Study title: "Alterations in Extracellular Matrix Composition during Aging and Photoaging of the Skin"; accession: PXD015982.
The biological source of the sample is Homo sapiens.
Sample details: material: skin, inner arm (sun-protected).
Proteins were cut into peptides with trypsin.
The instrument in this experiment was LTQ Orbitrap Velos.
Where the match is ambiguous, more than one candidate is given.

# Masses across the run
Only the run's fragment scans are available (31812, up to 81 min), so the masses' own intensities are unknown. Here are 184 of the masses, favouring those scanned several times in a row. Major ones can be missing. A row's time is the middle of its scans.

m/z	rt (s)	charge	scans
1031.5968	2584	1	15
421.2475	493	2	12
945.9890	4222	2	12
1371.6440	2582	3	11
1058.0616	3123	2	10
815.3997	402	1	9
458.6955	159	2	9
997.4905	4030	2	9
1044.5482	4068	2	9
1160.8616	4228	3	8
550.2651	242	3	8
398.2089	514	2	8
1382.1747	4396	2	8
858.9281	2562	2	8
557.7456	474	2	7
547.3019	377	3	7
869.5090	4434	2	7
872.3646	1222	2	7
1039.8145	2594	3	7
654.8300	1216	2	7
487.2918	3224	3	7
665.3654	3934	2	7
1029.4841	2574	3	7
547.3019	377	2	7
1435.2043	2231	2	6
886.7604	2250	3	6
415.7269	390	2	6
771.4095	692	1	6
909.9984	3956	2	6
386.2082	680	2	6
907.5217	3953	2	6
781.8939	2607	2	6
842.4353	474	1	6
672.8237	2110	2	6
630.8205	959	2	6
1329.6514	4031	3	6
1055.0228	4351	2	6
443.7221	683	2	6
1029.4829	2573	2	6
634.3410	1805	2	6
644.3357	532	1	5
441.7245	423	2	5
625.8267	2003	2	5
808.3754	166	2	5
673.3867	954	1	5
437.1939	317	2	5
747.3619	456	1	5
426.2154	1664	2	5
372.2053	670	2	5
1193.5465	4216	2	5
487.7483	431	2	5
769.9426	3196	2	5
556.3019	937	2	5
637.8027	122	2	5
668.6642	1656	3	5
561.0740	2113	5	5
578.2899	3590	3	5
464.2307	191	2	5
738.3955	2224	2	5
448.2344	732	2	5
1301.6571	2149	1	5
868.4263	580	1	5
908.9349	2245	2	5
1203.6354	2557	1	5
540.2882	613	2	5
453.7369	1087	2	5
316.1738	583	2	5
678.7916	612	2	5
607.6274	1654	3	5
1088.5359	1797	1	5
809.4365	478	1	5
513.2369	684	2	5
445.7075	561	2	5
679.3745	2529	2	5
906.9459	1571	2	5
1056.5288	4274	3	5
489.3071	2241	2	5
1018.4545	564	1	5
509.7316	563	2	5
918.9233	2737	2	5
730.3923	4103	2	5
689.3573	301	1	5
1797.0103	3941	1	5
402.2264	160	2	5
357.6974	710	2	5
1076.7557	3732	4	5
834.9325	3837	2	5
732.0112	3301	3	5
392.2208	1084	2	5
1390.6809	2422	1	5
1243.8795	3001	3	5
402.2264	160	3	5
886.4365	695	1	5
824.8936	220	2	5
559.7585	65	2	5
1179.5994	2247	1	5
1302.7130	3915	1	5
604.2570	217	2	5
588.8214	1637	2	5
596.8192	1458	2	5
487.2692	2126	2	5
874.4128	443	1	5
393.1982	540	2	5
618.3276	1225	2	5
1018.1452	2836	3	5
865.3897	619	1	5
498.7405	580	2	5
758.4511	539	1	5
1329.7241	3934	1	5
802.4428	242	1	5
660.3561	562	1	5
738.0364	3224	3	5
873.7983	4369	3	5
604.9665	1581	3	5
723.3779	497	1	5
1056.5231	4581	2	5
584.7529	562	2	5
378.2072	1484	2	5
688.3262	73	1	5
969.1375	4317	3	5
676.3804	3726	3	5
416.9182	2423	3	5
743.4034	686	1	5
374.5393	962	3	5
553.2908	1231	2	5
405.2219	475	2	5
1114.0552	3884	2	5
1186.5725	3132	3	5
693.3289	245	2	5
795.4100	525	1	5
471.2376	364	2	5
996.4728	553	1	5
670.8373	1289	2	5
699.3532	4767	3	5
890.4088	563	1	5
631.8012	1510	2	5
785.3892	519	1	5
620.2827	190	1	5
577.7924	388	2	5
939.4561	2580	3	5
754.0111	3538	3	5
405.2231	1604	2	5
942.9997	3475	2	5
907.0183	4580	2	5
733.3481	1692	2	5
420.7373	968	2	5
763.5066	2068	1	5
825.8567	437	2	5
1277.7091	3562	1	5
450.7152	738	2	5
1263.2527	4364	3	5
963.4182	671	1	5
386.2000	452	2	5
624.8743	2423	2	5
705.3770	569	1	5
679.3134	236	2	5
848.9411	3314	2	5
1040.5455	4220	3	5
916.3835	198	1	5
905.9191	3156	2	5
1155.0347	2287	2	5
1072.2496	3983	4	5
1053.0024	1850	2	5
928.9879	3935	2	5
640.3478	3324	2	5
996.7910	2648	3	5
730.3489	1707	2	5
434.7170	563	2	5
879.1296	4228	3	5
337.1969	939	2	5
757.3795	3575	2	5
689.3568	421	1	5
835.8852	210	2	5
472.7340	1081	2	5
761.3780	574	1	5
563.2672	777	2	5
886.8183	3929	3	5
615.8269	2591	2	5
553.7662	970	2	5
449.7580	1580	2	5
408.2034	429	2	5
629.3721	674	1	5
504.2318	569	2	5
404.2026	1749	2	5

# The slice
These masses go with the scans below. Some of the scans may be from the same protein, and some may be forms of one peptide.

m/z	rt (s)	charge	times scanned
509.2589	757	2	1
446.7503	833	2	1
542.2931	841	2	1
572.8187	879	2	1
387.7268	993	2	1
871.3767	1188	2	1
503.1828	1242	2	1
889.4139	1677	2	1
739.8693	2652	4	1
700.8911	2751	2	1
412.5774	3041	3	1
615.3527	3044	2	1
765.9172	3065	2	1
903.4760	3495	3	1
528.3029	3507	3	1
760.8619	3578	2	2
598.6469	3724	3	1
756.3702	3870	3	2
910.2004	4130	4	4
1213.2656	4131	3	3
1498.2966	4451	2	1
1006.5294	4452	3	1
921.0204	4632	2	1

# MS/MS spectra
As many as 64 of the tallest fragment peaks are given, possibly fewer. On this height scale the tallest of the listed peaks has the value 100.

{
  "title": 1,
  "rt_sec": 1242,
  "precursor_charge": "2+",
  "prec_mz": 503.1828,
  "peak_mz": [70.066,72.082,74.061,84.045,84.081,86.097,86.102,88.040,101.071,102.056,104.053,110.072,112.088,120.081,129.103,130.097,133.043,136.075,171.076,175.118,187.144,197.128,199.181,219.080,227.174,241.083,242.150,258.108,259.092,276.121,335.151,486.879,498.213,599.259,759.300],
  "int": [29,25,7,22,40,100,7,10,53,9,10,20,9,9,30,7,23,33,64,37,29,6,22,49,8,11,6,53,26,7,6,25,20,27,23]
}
Peak assignments:
immonium T 74.06
a1 88.04
immonium M 104.05
immonium R-NH3 112.09
immonium C(cam) 133.04
immonium Y 136.08
y1 175.12
a2 219.08
y2 335.15
y3 498.21
y4 599.26
y5 759.30
Plausible peptides:
- DMC(cam)TYC(cam)R (confident, 98%)
From: Sciellin (SCEL, O95171)

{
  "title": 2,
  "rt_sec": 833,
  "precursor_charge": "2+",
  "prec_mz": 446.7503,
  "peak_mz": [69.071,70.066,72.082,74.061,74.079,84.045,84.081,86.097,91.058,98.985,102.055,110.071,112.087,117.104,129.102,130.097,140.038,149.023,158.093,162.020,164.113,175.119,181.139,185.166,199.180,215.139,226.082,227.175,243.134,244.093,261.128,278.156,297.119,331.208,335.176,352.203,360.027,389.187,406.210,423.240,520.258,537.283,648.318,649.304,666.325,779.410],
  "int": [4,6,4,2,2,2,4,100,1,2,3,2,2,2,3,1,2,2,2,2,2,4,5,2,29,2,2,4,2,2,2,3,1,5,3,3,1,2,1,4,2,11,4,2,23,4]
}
Peak assignments:
immonium Q-NH3 84.05
immonium L/I 86.10
y1-NH3 164.11
y1 181.14
a2 199.18
b2 227.18
internal QD 244.09
y3-NH3 406.21
y3 423.24
y4-H2O 520.26
y5-H2O 648.32
y5-NH3 649.30
y5 666.33
y6 779.41
Plausible peptides:
- LLQDNQR(+6) (fairly confident, 95%)
From: E3 ubiquitin-protein ligase LRSAM1 (LRSAM1, Q6UWE0)

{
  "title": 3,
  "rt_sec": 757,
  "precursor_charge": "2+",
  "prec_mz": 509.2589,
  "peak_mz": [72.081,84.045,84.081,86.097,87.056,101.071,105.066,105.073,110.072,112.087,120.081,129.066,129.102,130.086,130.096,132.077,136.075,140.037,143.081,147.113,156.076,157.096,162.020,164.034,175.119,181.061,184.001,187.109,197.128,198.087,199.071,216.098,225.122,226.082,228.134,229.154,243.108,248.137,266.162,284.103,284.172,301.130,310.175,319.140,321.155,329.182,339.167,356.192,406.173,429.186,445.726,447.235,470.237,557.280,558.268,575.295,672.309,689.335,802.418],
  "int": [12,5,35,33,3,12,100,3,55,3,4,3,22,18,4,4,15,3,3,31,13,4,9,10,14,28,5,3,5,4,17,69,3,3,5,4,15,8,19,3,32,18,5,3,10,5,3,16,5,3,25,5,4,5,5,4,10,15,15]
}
Peak assignments:
immonium Q-NH3 84.05
immonium K-NH3 84.08
immonium L/I 86.10
immonium N 87.06
immonium Q 101.07
immonium H 110.07
y1-H2O 129.10
y1-NH3 130.09
immonium Y 136.08
y1 147.11
b2-H2O 198.09
b2-NH3 199.07
b2 216.10
internal LN 228.13
internal NQ 243.11
y2-H2O 266.16
y2 284.17
internal YH 301.13
b3 329.18
internal QLN 356.19
internal NQY 406.17
internal QYH 429.19
y3 447.24
y4-H2O 557.28
y4-NH3 558.27
y4 575.30
y5-NH3 672.31
y5 689.34
y6 802.42
Plausible peptides:
- SQLNQYHK (confident, 99%)
From: Protein POF1B (POF1B, Q8WVV4)

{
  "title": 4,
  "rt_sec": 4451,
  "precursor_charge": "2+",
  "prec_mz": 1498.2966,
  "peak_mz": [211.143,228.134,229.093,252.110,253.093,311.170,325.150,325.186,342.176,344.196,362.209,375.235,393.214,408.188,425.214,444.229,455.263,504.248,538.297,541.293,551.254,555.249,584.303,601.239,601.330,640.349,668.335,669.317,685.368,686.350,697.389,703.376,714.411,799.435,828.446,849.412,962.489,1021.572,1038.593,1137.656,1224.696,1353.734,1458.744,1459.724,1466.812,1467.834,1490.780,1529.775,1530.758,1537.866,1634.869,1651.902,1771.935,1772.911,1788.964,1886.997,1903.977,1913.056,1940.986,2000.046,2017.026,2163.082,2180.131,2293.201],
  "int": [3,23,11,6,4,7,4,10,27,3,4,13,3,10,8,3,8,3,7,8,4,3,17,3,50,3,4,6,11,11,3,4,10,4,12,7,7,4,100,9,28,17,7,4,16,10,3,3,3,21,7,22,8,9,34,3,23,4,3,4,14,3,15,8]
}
Peak assignments:
internal PL 211.14
b2 228.13
internal NN 229.09
internal HN 252.11
internal DH 253.09
b3-NH3 325.15
internal PLN 325.19
b3 342.18
internal LTF-H2O 344.20
internal LTF 362.21
y3 375.24
b4 455.26
b5-H2O 538.30
y5-NH3 584.30
y5 601.33
b6-H2O 685.37
b6-NH3 686.35
y6-NH3 697.39
b6 703.38
y6 714.41
b7-NH3 799.44
y7 828.45
b8-NH3 962.49
y9-NH3 1021.57
y9 1038.59
y10 1137.66
y11 1224.70
y12 1353.73
b12 1458.74
y13 1466.81
b13 1529.78
y14 1537.87
y15-NH3 1634.87
y15 1651.90
y16 1788.96
y17 1903.98
b17-NH3 1940.99
y18-NH3 2000.05
y19-NH3 2163.08
y19 2180.13
y20 2293.20
Plausible peptides:
- LNNLTFLYLDHNALESVPLNLPESLR (confident, 99%)
From: Mimecan (OGN, P20774)

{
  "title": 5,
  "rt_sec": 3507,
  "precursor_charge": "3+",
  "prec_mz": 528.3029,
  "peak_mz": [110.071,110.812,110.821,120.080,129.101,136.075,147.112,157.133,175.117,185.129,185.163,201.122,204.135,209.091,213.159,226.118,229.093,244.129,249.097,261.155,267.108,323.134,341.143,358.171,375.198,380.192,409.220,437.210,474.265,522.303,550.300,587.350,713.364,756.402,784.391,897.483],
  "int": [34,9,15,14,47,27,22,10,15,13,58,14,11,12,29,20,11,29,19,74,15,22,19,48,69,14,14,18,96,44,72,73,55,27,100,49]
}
Peak assignments:
immonium H 110.07
y1-H2O 129.10
immonium Y 136.08
y1 147.11
internal AL-CO 157.13
internal AL 185.13
internal LV-CO 185.16
internal LV 213.16
internal NN 229.09
y2-NH3 244.13
y2 261.16
internal Q(deam)H 267.11
y3-NH3 358.17
y3 375.20
internal LQ(deam)H 380.19
a4 409.22
b4 437.21
y4 474.27
parent-H2O^3+ 522.30
b5 550.30
y5 587.35
b6 713.36
a7 756.40
b7 784.39
b8 897.48
Plausible peptides:
- GLQ(deam)HLYALVLVNNK (fairly confident, 90%)
From: Biglycan (BGN, P21810)

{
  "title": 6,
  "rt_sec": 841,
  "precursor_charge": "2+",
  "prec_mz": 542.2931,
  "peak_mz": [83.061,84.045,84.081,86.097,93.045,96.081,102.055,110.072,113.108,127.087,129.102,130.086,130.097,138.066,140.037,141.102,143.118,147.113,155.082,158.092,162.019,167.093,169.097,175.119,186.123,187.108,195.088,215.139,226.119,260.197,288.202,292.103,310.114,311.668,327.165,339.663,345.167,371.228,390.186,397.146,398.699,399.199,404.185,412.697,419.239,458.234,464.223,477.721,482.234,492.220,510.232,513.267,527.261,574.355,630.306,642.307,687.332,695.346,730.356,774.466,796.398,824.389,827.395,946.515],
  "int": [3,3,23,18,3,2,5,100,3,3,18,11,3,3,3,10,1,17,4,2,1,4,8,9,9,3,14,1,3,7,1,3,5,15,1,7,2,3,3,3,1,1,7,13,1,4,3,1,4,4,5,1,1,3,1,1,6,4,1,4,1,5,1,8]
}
Peak assignments:
immonium E-H2O 84.05
immonium K-NH3 84.08
immonium L/I 86.10
immonium E 102.06
immonium H 110.07
y1-H2O 129.10
y1-NH3 130.09
y1 147.11
a2 167.09
b2 195.09
y2 260.20
b3-H2O 292.10
b3 310.11
b6-NH3^2+ 339.66
y3-H2O 371.23
b4 397.15
b7-NH3^2+ 404.19
b7^2+ 412.70
a5 482.23
b5-H2O 492.22
b5 510.23
y4 574.36
b6 695.35
y6 774.47
a7 796.40
b7 824.39
y8 946.52
Plausible peptides:
- HGDSLK(cam)EIK (fairly confident, 90%)
From: Keratin, type II cytoskeletal 2 epidermal (KRT2, P35908) (or a close relative)

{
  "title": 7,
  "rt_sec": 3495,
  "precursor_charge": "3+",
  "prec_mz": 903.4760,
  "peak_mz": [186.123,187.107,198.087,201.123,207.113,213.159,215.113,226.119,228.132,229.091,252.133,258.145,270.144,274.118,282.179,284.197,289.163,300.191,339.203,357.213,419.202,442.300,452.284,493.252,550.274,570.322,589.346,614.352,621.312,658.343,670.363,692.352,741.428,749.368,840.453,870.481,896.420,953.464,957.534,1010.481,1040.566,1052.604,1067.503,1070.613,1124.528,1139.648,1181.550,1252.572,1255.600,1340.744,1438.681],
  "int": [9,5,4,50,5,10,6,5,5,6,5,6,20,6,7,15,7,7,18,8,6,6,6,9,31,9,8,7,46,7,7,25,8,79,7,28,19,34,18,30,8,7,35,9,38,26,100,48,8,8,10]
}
Peak assignments:
internal SV 187.11
b2 201.12
internal LV 213.16
y2-NH3 215.11
internal GLG 228.13
internal GGGG 229.09
internal SVA 258.15
b3-H2O 282.18
y3 289.16
b3 300.19
b4-H2O 339.20
b4 357.21
y4-NH3 419.20
b5-H2O 452.28
y5 493.25
y6 550.27
b12-H2O^2+ 570.32
y7 621.31
y8 692.35
y9 749.37
y11 953.46
b10 957.53
y12 1010.48
b11-H2O 1052.60
y13 1067.50
b11 1070.61
y14 1124.53
b12-H2O 1139.65
y15 1181.55
y16 1252.57
b14-NH3 1340.74
y18 1438.68
Plausible peptides:
- SLVGLGGTK(cam)SISISVAGGGGGFGAAGGFGGR (leaning, 70%)
From: Keratin, type II cytoskeletal 2 epidermal (KRT2, P35908) (or a close relative), if the peptide is right

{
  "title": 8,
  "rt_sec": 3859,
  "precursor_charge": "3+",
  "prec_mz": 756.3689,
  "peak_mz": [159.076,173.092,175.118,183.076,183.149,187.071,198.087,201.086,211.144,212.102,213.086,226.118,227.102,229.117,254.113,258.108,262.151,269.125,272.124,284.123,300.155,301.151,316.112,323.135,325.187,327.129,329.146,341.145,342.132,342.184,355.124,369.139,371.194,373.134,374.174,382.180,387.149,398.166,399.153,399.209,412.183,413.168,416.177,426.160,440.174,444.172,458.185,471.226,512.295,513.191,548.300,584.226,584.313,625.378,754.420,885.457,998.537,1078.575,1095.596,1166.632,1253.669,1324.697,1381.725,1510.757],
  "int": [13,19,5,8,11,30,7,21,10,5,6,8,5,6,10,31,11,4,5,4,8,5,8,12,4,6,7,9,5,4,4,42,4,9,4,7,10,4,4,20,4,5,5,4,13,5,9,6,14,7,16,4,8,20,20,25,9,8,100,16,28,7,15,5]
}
Peak assignments:
internal AS 159.08
a2 173.09
y1 175.12
b2-H2O 183.08
internal PL-CO 183.15
internal AD 187.07
b2 201.09
internal PL 211.14
internal ID 229.12
b3-H2O 254.11
internal AAD 258.11
y2 262.15
b3 272.12
internal DAI 300.16
internal DAE 316.11
internal AADA 329.15
internal PLM 342.18
b4-H2O 369.14
internal ADAI 371.19
internal DAEG 373.13
internal LME 374.17
y3-NH3 382.18
b4 387.15
y3 399.21
b5-H2O 440.17
b5 458.19
internal PLME 471.23
y4 512.30
y9^2+ 548.30
internal PLMEL 584.31
y5 625.38
y6 754.42
y7 885.46
y8 998.54
y9-NH3 1078.58
y9 1095.60
y10 1166.63
y11 1253.67
y12 1324.70
y13 1381.73
y14 1510.76
Plausible peptides:
- EAADAIDAEGASAPLMELLHSR (confident, 99%)
From: Junction plakoglobin (JUP, P14923)

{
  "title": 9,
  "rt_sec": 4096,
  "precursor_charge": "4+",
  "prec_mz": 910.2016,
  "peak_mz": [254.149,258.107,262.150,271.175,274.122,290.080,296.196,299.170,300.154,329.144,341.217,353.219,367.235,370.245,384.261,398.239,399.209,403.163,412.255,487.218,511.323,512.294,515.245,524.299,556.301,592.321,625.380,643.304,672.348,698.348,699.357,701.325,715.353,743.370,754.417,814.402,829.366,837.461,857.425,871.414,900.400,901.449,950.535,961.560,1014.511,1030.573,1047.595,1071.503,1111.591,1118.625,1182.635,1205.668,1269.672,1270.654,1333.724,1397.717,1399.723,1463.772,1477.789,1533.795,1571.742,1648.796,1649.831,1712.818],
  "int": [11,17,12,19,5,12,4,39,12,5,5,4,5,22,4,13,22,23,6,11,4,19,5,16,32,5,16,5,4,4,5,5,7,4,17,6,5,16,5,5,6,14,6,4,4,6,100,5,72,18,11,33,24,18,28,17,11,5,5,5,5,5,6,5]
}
Compared with scan 8, this peptide measures about 1370.69 Da heavier. Recurring here: that scan's y2, y3, y4, y5 and y6.
Peak assignments:
internal AAD 258.11
y2 262.15
a4 271.18
b4 299.17
internal DAI 300.15
internal AADA 329.14
internal AGVL 341.22
a5 370.25
b5 398.24
y3 399.21
internal LC(cam)E 403.16
internal PLM(ox)E 487.22
b6 511.32
y4 512.29
y9-CH4SO^2+ 524.30
y9^2+ 556.30
y5 625.38
y13^2+ 699.36
y6 754.42
y7-CH4SO 837.46
b17^2+ 871.41
y7 901.45
y8-CH4SO 950.54
y9-CH4SO 1047.60
y9 1111.59
y10-CH4SO 1118.63
y10 1182.64
y11-CH4SO 1205.67
y11 1269.67
y13-CH4SO 1333.72
y13 1397.72
y15-CH4SO 1533.80
y16 1712.82
Plausible peptides:
- VAAGVLC(cam)ELAQDKEAADAIDAEGASAPLM(ox)ELLHSR (fairly confident, 90%)
From: Junction plakoglobin (JUP, P14923)

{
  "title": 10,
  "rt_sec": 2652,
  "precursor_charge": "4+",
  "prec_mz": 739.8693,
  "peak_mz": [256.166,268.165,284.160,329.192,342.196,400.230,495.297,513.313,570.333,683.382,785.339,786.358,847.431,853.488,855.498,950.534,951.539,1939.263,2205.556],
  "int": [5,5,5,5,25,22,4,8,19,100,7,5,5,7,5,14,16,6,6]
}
Peak assignments: no assignments
Plausible peptides: not identified

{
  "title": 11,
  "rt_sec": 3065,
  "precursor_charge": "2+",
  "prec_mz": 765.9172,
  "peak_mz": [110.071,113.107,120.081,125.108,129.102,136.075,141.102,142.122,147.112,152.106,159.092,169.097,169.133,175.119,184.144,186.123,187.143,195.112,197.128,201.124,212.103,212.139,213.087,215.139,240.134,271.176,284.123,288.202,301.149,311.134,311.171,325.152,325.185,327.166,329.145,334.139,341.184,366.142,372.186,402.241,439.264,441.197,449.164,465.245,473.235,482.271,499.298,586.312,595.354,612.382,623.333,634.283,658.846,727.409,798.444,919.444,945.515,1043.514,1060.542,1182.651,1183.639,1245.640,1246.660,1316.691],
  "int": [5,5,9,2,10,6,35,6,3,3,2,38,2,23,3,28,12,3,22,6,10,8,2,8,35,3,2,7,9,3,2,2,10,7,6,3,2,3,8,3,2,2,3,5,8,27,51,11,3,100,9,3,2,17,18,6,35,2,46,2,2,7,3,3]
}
Peak assignments:
immonium F 120.08
y1 175.12
a2 187.14
b2-H2O 197.13
internal PN 212.10
b2 215.14
y2-NH3 271.18
y2 288.20
internal K(cam)D 301.15
internal IPN 325.19
internal DFA 334.14
internal AK(cam)D 372.19
y3 402.24
internal DFAD 449.16
internal TAK(cam)D 473.24
y4-NH3 482.27
y4 499.30
b5 586.31
y5-NH3 595.35
y5 612.38
y10^2+ 623.33
y11^2+ 658.85
y6 727.41
y7 798.44
b8 919.44
y8 945.52
y9-NH3 1043.51
y9 1060.54
y10 1245.64
y11 1316.69
Plausible peptides:
- LTAK(cam)DFADIPNLR (fairly confident, 90%)
From: Mimecan (OGN, P20774)

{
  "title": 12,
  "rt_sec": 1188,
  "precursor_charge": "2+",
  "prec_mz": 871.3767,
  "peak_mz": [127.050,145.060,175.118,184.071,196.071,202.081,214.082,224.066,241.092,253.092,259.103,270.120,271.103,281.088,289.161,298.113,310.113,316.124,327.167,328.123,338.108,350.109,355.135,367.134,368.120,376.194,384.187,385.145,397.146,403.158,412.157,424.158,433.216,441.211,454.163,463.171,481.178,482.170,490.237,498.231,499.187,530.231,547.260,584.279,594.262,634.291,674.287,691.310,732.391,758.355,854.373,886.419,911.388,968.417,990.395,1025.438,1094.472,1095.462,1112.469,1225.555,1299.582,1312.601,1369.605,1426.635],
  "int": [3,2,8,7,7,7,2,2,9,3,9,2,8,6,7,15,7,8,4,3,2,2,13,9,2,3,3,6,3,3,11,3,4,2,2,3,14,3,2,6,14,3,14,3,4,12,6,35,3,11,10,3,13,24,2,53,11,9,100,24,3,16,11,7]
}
Peak assignments:
internal GS-H2O 127.05
internal GS 145.06
y1 175.12
b3-H2O 184.07
b3 202.08
b4-H2O 241.09
b4 259.10
y3 289.16
b5-H2O 298.11
b5 316.12
b6-H2O 355.14
y4 376.19
b7-H2O 412.16
y5 433.22
y6 490.24
b8-H2O 499.19
y7-NH3 530.23
y7 547.26
y8 634.29
y9-NH3 674.29
y9 691.31
y10 854.37
y11 911.39
y12 968.42
y13 1025.44
y14 1112.47
y15 1225.56
y17 1369.61
y18 1426.64
Plausible peptides:
- GGSGGGGSISGGGYGSGGGSGGR (confident, 99%)
From: Keratin, type II cytoskeletal 2 epidermal (KRT2, P35908) (or a close relative)

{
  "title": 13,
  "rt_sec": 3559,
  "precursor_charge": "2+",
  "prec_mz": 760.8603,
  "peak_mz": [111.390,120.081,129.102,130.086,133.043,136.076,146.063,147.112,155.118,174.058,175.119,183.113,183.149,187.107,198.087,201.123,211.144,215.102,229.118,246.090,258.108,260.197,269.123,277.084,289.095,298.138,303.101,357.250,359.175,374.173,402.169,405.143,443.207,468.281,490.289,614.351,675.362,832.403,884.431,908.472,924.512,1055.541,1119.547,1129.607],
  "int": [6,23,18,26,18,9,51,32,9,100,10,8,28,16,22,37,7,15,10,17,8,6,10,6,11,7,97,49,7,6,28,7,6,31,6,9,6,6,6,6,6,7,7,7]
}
Peak assignments:
y1-H2O 129.10
y1-NH3 130.09
a1 146.06
y1 147.11
b1 174.06
internal PI-CO 183.15
internal EV-CO 201.12
internal PI 211.14
internal EV 229.12
internal EQ 258.11
y2 260.20
b2 303.10
y3 357.25
internal NLM 359.18
a3 374.17
b3 402.17
y4-NH3 468.28
y5 614.35
y9 1119.55
Plausible peptides:
- (ac)-MEVM(ox)NLMEQPIK (tentative, 55%)
- (ac)-MEVMNLM(ox)EQPIK (tentative, 40%)
The doubt is over which residue is modified.
From: Junction plakoglobin (JUP, P14923)

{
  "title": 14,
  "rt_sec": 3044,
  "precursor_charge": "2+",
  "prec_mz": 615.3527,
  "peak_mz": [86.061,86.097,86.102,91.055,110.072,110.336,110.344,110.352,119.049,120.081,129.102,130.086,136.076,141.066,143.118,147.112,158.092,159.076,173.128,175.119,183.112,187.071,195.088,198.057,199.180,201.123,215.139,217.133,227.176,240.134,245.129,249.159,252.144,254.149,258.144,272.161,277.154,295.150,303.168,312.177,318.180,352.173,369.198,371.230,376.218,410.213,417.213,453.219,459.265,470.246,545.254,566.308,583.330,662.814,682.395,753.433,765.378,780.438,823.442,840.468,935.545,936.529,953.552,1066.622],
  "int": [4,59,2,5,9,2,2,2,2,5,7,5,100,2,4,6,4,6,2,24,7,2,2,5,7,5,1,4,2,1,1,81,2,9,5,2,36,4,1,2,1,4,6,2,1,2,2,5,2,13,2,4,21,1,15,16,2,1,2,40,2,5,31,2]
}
Peak assignments:
immonium L/I 86.10
immonium H 110.07
immonium Y 136.08
internal SA-H2O 141.07
y1-NH3 158.09
internal SA 159.08
internal LS-CO 173.13
y1 175.12
internal LS-H2O 183.11
internal GH 195.09
internal LL-CO 199.18
internal LS 201.12
internal LT 215.14
internal LL 227.18
internal SAV-H2O 240.13
a2 249.16
internal LSA-H2O 254.15
internal SAV 258.14
internal LSA 272.16
b2 277.15
y2-NH3 295.15
y2 312.18
y3-NH3 352.17
y3 369.20
internal LSAV 371.23
y4-NH3 453.22
b4-H2O 459.27
y4 470.25
y5-NH3 566.31
y5 583.33
y6 682.40
y7 753.43
y8-NH3 823.44
y8 840.47
y9-H2O 935.55
y9-NH3 936.53
y9 953.55
Plausible peptides:
- YLLSAVLTGHR (confident, 99%)
From: EMILIN-1 (EMILIN1, Q9Y6C2)

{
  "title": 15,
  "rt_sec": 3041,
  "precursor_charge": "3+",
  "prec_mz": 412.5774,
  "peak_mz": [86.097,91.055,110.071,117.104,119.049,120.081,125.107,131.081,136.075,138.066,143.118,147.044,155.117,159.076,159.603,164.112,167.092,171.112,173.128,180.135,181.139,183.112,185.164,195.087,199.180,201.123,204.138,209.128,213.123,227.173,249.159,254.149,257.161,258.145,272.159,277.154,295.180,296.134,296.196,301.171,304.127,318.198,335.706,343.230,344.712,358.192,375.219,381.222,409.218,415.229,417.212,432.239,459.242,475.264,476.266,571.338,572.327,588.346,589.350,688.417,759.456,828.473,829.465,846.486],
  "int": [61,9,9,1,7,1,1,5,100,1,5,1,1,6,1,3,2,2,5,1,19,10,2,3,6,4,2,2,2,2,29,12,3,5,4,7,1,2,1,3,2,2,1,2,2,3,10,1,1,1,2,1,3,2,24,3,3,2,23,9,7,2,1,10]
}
Compared with scan 14, this peptide measures about 6.02 Da heavier. Shared peaks include scan 14's b2. Shifted by that mass: scan 14's y1 to 181.14, y2 to 318.20, y3 to 375.22, y4 to 476.27, y5 to 589.35.
Peak assignments:
immonium L/I 86.10
immonium H 110.07
internal SA-CO 131.08
immonium Y 136.08
internal AV-CO 143.12
internal SA 159.08
y2^2+ 159.60
y1-NH3 164.11
internal GH-CO 167.09
internal AV 171.11
internal LS-CO 173.13
y1 181.14
internal LS-H2O 183.11
internal GH 195.09
internal LL-CO 199.18
internal LS 201.12
internal LL 227.17
a2 249.16
internal LSA-H2O 254.15
internal SAV 258.15
internal LSA 272.16
b2 277.15
y5^2+ 295.18
internal TGH 296.13
y2-NH3 301.17
y2 318.20
y6-H2O^2+ 335.71
y6^2+ 344.71
y3-NH3 358.19
y3 375.22
internal LTGH 409.22
y8-NH3^2+ 415.23
y4-NH3 459.24
y4 476.27
y5-H2O 571.34
y5-NH3 572.33
y5 589.35
y6 688.42
y7 759.46
y8-H2O 828.47
y8-NH3 829.47
y8 846.49
Plausible peptides:
- YLLSAVLTGHR(+6) (confident, 99%)
From: EMILIN-1 (EMILIN1, Q9Y6C2)

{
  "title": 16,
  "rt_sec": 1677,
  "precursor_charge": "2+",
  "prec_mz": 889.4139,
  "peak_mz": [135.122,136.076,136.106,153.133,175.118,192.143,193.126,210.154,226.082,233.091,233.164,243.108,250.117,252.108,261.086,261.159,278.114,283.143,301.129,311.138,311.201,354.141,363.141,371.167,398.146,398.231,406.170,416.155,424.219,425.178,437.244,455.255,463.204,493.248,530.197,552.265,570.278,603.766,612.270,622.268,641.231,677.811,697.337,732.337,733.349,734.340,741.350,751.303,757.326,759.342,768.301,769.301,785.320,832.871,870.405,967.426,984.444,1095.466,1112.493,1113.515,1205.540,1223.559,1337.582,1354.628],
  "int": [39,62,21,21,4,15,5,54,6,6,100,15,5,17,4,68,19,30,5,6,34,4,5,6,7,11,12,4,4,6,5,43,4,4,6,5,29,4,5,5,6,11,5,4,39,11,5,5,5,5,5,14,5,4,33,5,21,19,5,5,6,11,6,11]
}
Peak assignments:
y1-H2O 135.12
immonium Y 136.08
y1-NH3 136.11
y1 153.13
y2-H2O 192.14
y2-NH3 193.13
y2 210.15
a2 233.16
internal NQ 243.11
internal YN-CO 250.12
internal NH 252.11
b2 261.16
internal YN 278.11
internal FY-CO 283.14
internal HY 301.13
internal FY 311.14
y3 311.20
internal NQQ 371.17
y4 398.23
internal YNQ 406.17
internal HYD 416.16
b3 424.22
internal FYN 425.18
y5-H2O 437.24
y5 455.26
internal NHYD 530.20
y6-H2O 552.27
y6 570.28
y11-NH3^2+ 612.27
y12^2+ 677.81
y7 733.35
y13^2+ 759.34
y14^2+ 832.87
y8 870.41
y9-NH3 967.43
y9 984.44
y10-NH3 1095.47
y10 1112.49
y11-NH3 1223.56
y12-NH3 1337.58
y12 1354.63
Plausible peptides:
- IFYNQQNHYDGSTGK(+6) (confident, 99%)
From: Adiponectin (ADIPOQ, Q15848)

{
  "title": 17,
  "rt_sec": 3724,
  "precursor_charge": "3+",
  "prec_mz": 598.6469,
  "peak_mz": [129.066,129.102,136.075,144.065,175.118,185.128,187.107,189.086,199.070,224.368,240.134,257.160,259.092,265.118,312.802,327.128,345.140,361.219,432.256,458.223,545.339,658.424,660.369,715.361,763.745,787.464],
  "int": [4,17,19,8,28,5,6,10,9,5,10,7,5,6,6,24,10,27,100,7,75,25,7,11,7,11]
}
Peak assignments:
immonium Y 136.08
y1 175.12
internal LA 185.13
internal SV 187.11
a2 189.09
b2-H2O 199.07
y2-NH3 257.16
internal EE 259.09
b3-H2O 327.13
b3 345.14
y3 361.22
y4 432.26
b4 458.22
y5 545.34
y6 658.42
b6 715.36
y7 787.46
Plausible peptides:
- DTQLKEYEELLASVR (confident, 99%)
From: Protein POF1B (POF1B, Q8WVV4)

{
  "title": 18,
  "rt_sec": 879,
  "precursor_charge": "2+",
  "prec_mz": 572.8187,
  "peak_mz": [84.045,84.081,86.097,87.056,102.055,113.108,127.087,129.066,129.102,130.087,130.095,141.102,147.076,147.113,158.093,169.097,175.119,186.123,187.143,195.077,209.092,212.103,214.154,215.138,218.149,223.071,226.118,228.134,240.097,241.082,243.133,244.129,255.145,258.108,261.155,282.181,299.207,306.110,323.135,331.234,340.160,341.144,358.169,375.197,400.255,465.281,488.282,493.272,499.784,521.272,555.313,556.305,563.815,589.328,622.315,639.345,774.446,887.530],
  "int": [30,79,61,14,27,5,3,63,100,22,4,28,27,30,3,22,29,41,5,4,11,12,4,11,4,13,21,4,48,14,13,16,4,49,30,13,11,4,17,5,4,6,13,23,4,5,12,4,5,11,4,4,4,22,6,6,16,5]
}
Peak assignments:
immonium E-H2O 84.05
immonium K-NH3 84.08
immonium L/I 86.10
immonium N 87.06
a1 102.06
y1-H2O 129.10
y1-NH3 130.09
y1 147.11
b2-H2O 240.10
b2-NH3 241.08
y2-NH3 244.13
b2 258.11
y2 261.16
y3-NH3 358.17
y3 375.20
internal IK(cam)T 400.26
y4 488.28
y8-NH3^2+ 499.78
b4 556.31
parent-H2O^2+ 563.82
y5 589.33
b5-H2O 639.35
y6 774.45
y7 887.53
Plausible peptides:
- EQIK(cam)TLNNK (fairly confident, 90%)
From: Keratin, type II cytoskeletal 2 epidermal (KRT2, P35908) (or a close relative)

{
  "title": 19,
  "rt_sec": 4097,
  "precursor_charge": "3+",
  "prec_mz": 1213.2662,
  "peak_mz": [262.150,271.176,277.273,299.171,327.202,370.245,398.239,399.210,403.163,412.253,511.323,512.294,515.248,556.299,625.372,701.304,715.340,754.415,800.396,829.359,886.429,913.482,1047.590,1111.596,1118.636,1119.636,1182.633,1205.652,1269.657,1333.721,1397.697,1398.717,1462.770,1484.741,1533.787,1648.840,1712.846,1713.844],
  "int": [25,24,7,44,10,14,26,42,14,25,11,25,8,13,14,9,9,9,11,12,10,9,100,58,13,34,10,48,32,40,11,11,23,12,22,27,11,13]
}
The same neutral mass as scan 9, in a different charge state and at about the same time. The peaks in common include that scan's y4, y5, y6, y9, y9^2+, y10, y11 and y16.
Peak assignments:
y2 262.15
a4 271.18
b4 299.17
a5 370.25
b5 398.24
y3 399.21
internal LC(cam)E 403.16
b6 511.32
y4 512.29
y9^2+ 556.30
y5 625.37
y6 754.42
b8 800.40
b9 913.48
y9-CH4SO 1047.59
y9 1111.60
y10-CH4SO 1118.64
y10 1182.63
y11 1269.66
y13-CH4SO 1333.72
y14-CH4SO 1462.77
b14 1484.74
y16 1712.85
y16 isotope 1713.84
Plausible peptides:
- VAAGVLC(cam)ELAQDKEAADAIDAEGASAPLM(ox)ELLHSR (fairly confident, 90%)
From: Junction plakoglobin (JUP, P14923)

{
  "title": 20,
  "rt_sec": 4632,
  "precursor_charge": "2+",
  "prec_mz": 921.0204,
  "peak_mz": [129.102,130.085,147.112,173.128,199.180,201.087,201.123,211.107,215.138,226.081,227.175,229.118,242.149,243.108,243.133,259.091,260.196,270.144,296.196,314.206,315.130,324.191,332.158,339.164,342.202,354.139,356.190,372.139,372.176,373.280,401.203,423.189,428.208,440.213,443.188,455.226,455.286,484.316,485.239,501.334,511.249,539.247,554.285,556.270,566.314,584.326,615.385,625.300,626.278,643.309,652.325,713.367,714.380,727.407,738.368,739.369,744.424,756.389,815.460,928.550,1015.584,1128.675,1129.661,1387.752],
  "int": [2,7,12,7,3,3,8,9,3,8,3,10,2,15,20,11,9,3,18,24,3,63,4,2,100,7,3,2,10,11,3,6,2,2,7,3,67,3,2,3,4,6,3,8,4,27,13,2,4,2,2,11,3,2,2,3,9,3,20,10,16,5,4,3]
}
Peak assignments:
y1-H2O 129.10
y1-NH3 130.09
y1 147.11
internal LL-CO 199.18
internal AE 201.09
a2 201.12
b2-H2O 211.11
internal LE-CO 215.14
internal LL 227.18
b2 229.12
internal QL 242.15
internal NQ 243.11
internal LE 243.13
internal EE 259.09
y2 260.20
a3 314.21
internal AEN 315.13
b3-H2O 324.19
b3 342.20
internal NQL 356.19
internal LEE 372.18
y3 373.28
internal SLAE 401.20
internal AENQ 443.19
b4 455.29
y4-NH3 484.32
y4 501.33
b5-H2O 566.31
b5 584.33
y5 615.39
b6 713.37
y6-NH3 727.41
y6 744.42
y7 815.46
y8 928.55
y9 1015.58
y10 1128.68
Plausible peptides:
- (fo)-LSLLEELSLAENQLLK (fairly confident, 90%)
From: Mimecan (OGN, P20774)

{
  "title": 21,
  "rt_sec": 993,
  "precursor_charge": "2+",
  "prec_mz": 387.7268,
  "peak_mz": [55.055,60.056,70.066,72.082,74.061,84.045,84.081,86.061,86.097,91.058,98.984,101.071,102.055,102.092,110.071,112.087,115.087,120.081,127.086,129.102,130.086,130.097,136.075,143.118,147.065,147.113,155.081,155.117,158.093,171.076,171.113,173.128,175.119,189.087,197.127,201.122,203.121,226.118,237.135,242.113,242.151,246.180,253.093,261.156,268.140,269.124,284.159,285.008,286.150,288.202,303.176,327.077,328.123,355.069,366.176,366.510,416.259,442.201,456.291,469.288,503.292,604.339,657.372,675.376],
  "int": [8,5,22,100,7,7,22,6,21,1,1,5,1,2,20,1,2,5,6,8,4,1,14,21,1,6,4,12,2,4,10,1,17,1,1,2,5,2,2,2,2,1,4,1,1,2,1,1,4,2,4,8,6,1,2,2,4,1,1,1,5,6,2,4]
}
Peak assignments:
immonium V 72.08
immonium T 74.06
immonium Q-NH3 84.05
immonium L/I 86.10
immonium Q 101.07
immonium R-NH3 112.09
a2 143.12
y1-NH3 158.09
internal TS-H2O 171.08
b2 171.11
internal SL-CO 173.13
y1 175.12
internal TS 189.09
internal SL 201.12
internal LQ 242.15
y2-NH3 286.15
y2 303.18
y3 416.26
y4 503.29
y5 604.34
y6-H2O 657.37
y6 675.38
Plausible peptides:
- VATSLQR (confident, 99%)
From: Sciellin (SCEL, O95171)

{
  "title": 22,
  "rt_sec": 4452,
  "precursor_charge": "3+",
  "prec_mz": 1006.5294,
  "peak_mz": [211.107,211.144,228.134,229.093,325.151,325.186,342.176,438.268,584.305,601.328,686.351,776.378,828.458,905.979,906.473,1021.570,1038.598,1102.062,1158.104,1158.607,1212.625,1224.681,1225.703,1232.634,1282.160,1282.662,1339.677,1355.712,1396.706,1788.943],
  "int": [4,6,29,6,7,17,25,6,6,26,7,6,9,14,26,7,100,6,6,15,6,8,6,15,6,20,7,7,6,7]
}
Peak assignments:
b2-NH3 211.11
internal PL 211.14
b2 228.13
internal NN 229.09
b3-NH3 325.15
internal PLN 325.19
b3 342.18
internal PLNL 438.27
y5-NH3 584.31
y5 601.33
b6-NH3 686.35
b13^2+ 776.38
y7 828.46
y9-NH3 1021.57
y9 1038.60
y20^2+ 1158.10
y20^2+ isotope 1158.61
y11 1224.68
y22^2+ 1282.16
y16 1788.94
Plausible peptides:
- LNNLTFLYLDHNALESVPLNLPESLR plus a sodium ion in place of a proton (+21.982 Da), site not determined (tentative, 40%)
From: Mimecan (OGN, P20774), if the peptide is right

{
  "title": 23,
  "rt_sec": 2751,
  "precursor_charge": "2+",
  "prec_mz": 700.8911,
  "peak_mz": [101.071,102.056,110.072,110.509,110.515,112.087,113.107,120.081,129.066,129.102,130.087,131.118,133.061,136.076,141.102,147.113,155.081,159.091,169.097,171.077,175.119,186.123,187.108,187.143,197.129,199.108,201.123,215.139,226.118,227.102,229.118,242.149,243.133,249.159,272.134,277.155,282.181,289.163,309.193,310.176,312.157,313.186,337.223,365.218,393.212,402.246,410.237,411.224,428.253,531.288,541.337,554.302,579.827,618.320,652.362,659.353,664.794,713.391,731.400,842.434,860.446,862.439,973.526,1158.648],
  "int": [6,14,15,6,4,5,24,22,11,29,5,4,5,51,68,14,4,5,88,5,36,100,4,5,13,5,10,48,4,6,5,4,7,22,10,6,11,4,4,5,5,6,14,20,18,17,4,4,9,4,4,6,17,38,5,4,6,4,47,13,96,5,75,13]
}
Peak assignments:
a1 102.06
immonium R-NH3 112.09
y1 175.12
internal IS 201.12
a2 215.14
b2 243.13
y2-NH3 272.13
y2 289.16
y3 402.25
b3-H2O 410.24
b3-NH3 411.22
b3 428.25
y4 531.29
b4 541.34
y9^2+ 579.83
y5 618.32
b5-H2O 652.36
y6-H2O 713.39
y6 731.40
y7-H2O 842.43
y7 860.45
y8 973.53
y9 1158.65
Plausible peptides:
- EIK(cam)IEISELNR (fairly confident, 90%)
From: Keratin, type II cytoskeletal 2 epidermal (KRT2, P35908) (or a close relative)

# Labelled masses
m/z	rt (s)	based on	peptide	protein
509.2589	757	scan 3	SQLNQYHK	POF1B
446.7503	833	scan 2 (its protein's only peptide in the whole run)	LLQDNQR(+6)	LRSAM1 (rests on one peptide)
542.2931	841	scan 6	HGDSLK(cam)EIK	KRT2 (or a close relative)
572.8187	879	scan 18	EQIK(cam)TLNNK	KRT2 (or a close relative)
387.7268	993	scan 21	VATSLQR	SCEL
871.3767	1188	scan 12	GGSGGGGSISGGGYGSGGGSGGR	KRT2 (or a close relative)
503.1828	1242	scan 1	DMC(cam)TYC(cam)R	SCEL
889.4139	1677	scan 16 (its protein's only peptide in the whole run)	IFYNQQNHYDGSTGK(+6)	ADIPOQ (rests on one peptide)
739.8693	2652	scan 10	not assigned	-
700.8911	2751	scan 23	EIK(cam)IEISELNR	KRT2 (or a close relative)
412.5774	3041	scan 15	YLLSAVLTGHR(+6)	EMILIN1
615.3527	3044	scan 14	YLLSAVLTGHR	EMILIN1
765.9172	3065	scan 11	LTAK(cam)DFADIPNLR	OGN
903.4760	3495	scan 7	SLVGLGGTK(cam)SISISVAGGGGGFGAAGGFGGR (uncertain)	KRT2 (or a close relative), if the peptide is right
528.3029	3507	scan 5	GLQ(deam)HLYALVLVNNK	BGN
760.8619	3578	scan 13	(ac)-MEVM(ox)NLMEQPIK (site uncertain)	JUP
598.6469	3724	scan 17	DTQLKEYEELLASVR	POF1B
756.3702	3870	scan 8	EAADAIDAEGASAPLMELLHSR	JUP
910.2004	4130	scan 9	VAAGVLC(cam)ELAQDKEAADAIDAEGASAPLM(ox)ELLHSR	JUP
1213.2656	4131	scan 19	VAAGVLC(cam)ELAQDKEAADAIDAEGASAPLM(ox)ELLHSR	JUP
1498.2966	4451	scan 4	LNNLTFLYLDHNALESVPLNLPESLR	OGN
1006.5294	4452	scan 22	LNNLTFLYLDHNALESVPLNLPESLR + a sodium ion in place of a proton (+21.982 Da) (site open) (only a guess)	OGN, if the peptide is right
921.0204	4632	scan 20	(fo)-LSLLEELSLAENQLLK	OGN

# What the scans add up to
- Scans 1 and 21: 2 peptides of Sciellin (SCEL, O95171). These scans cover residues 241-247 and 619-625 of its 688 residues.
- Scans 3 and 17: 2 peptides of Protein POF1B (POF1B, Q8WVV4). These scans cover residues 367-381 and 480-487 of its 589 residues.
- Scans 4, 11 and 20: 3 peptides of Mimecan (OGN, P20774). These scans cover residues 134-146, 166-181 and 212-237 of its 298 residues. Scan 22 may belong here too.
- Scans 6, 12, 18 and 23: 4 peptides of Keratin, type II cytoskeletal 2 epidermal (KRT2, P35908). These scans cover residues 180-188, 385-401 and 550-572 of its 639 residues. 1 of the peptides could also come from a close relative. Scan 7 may belong here too.
- Scans 8, 9, 13 and 19: 3 peptides of Junction plakoglobin (JUP, P14923). These scans cover residues 1-12 and 603-637 of its 745 residues.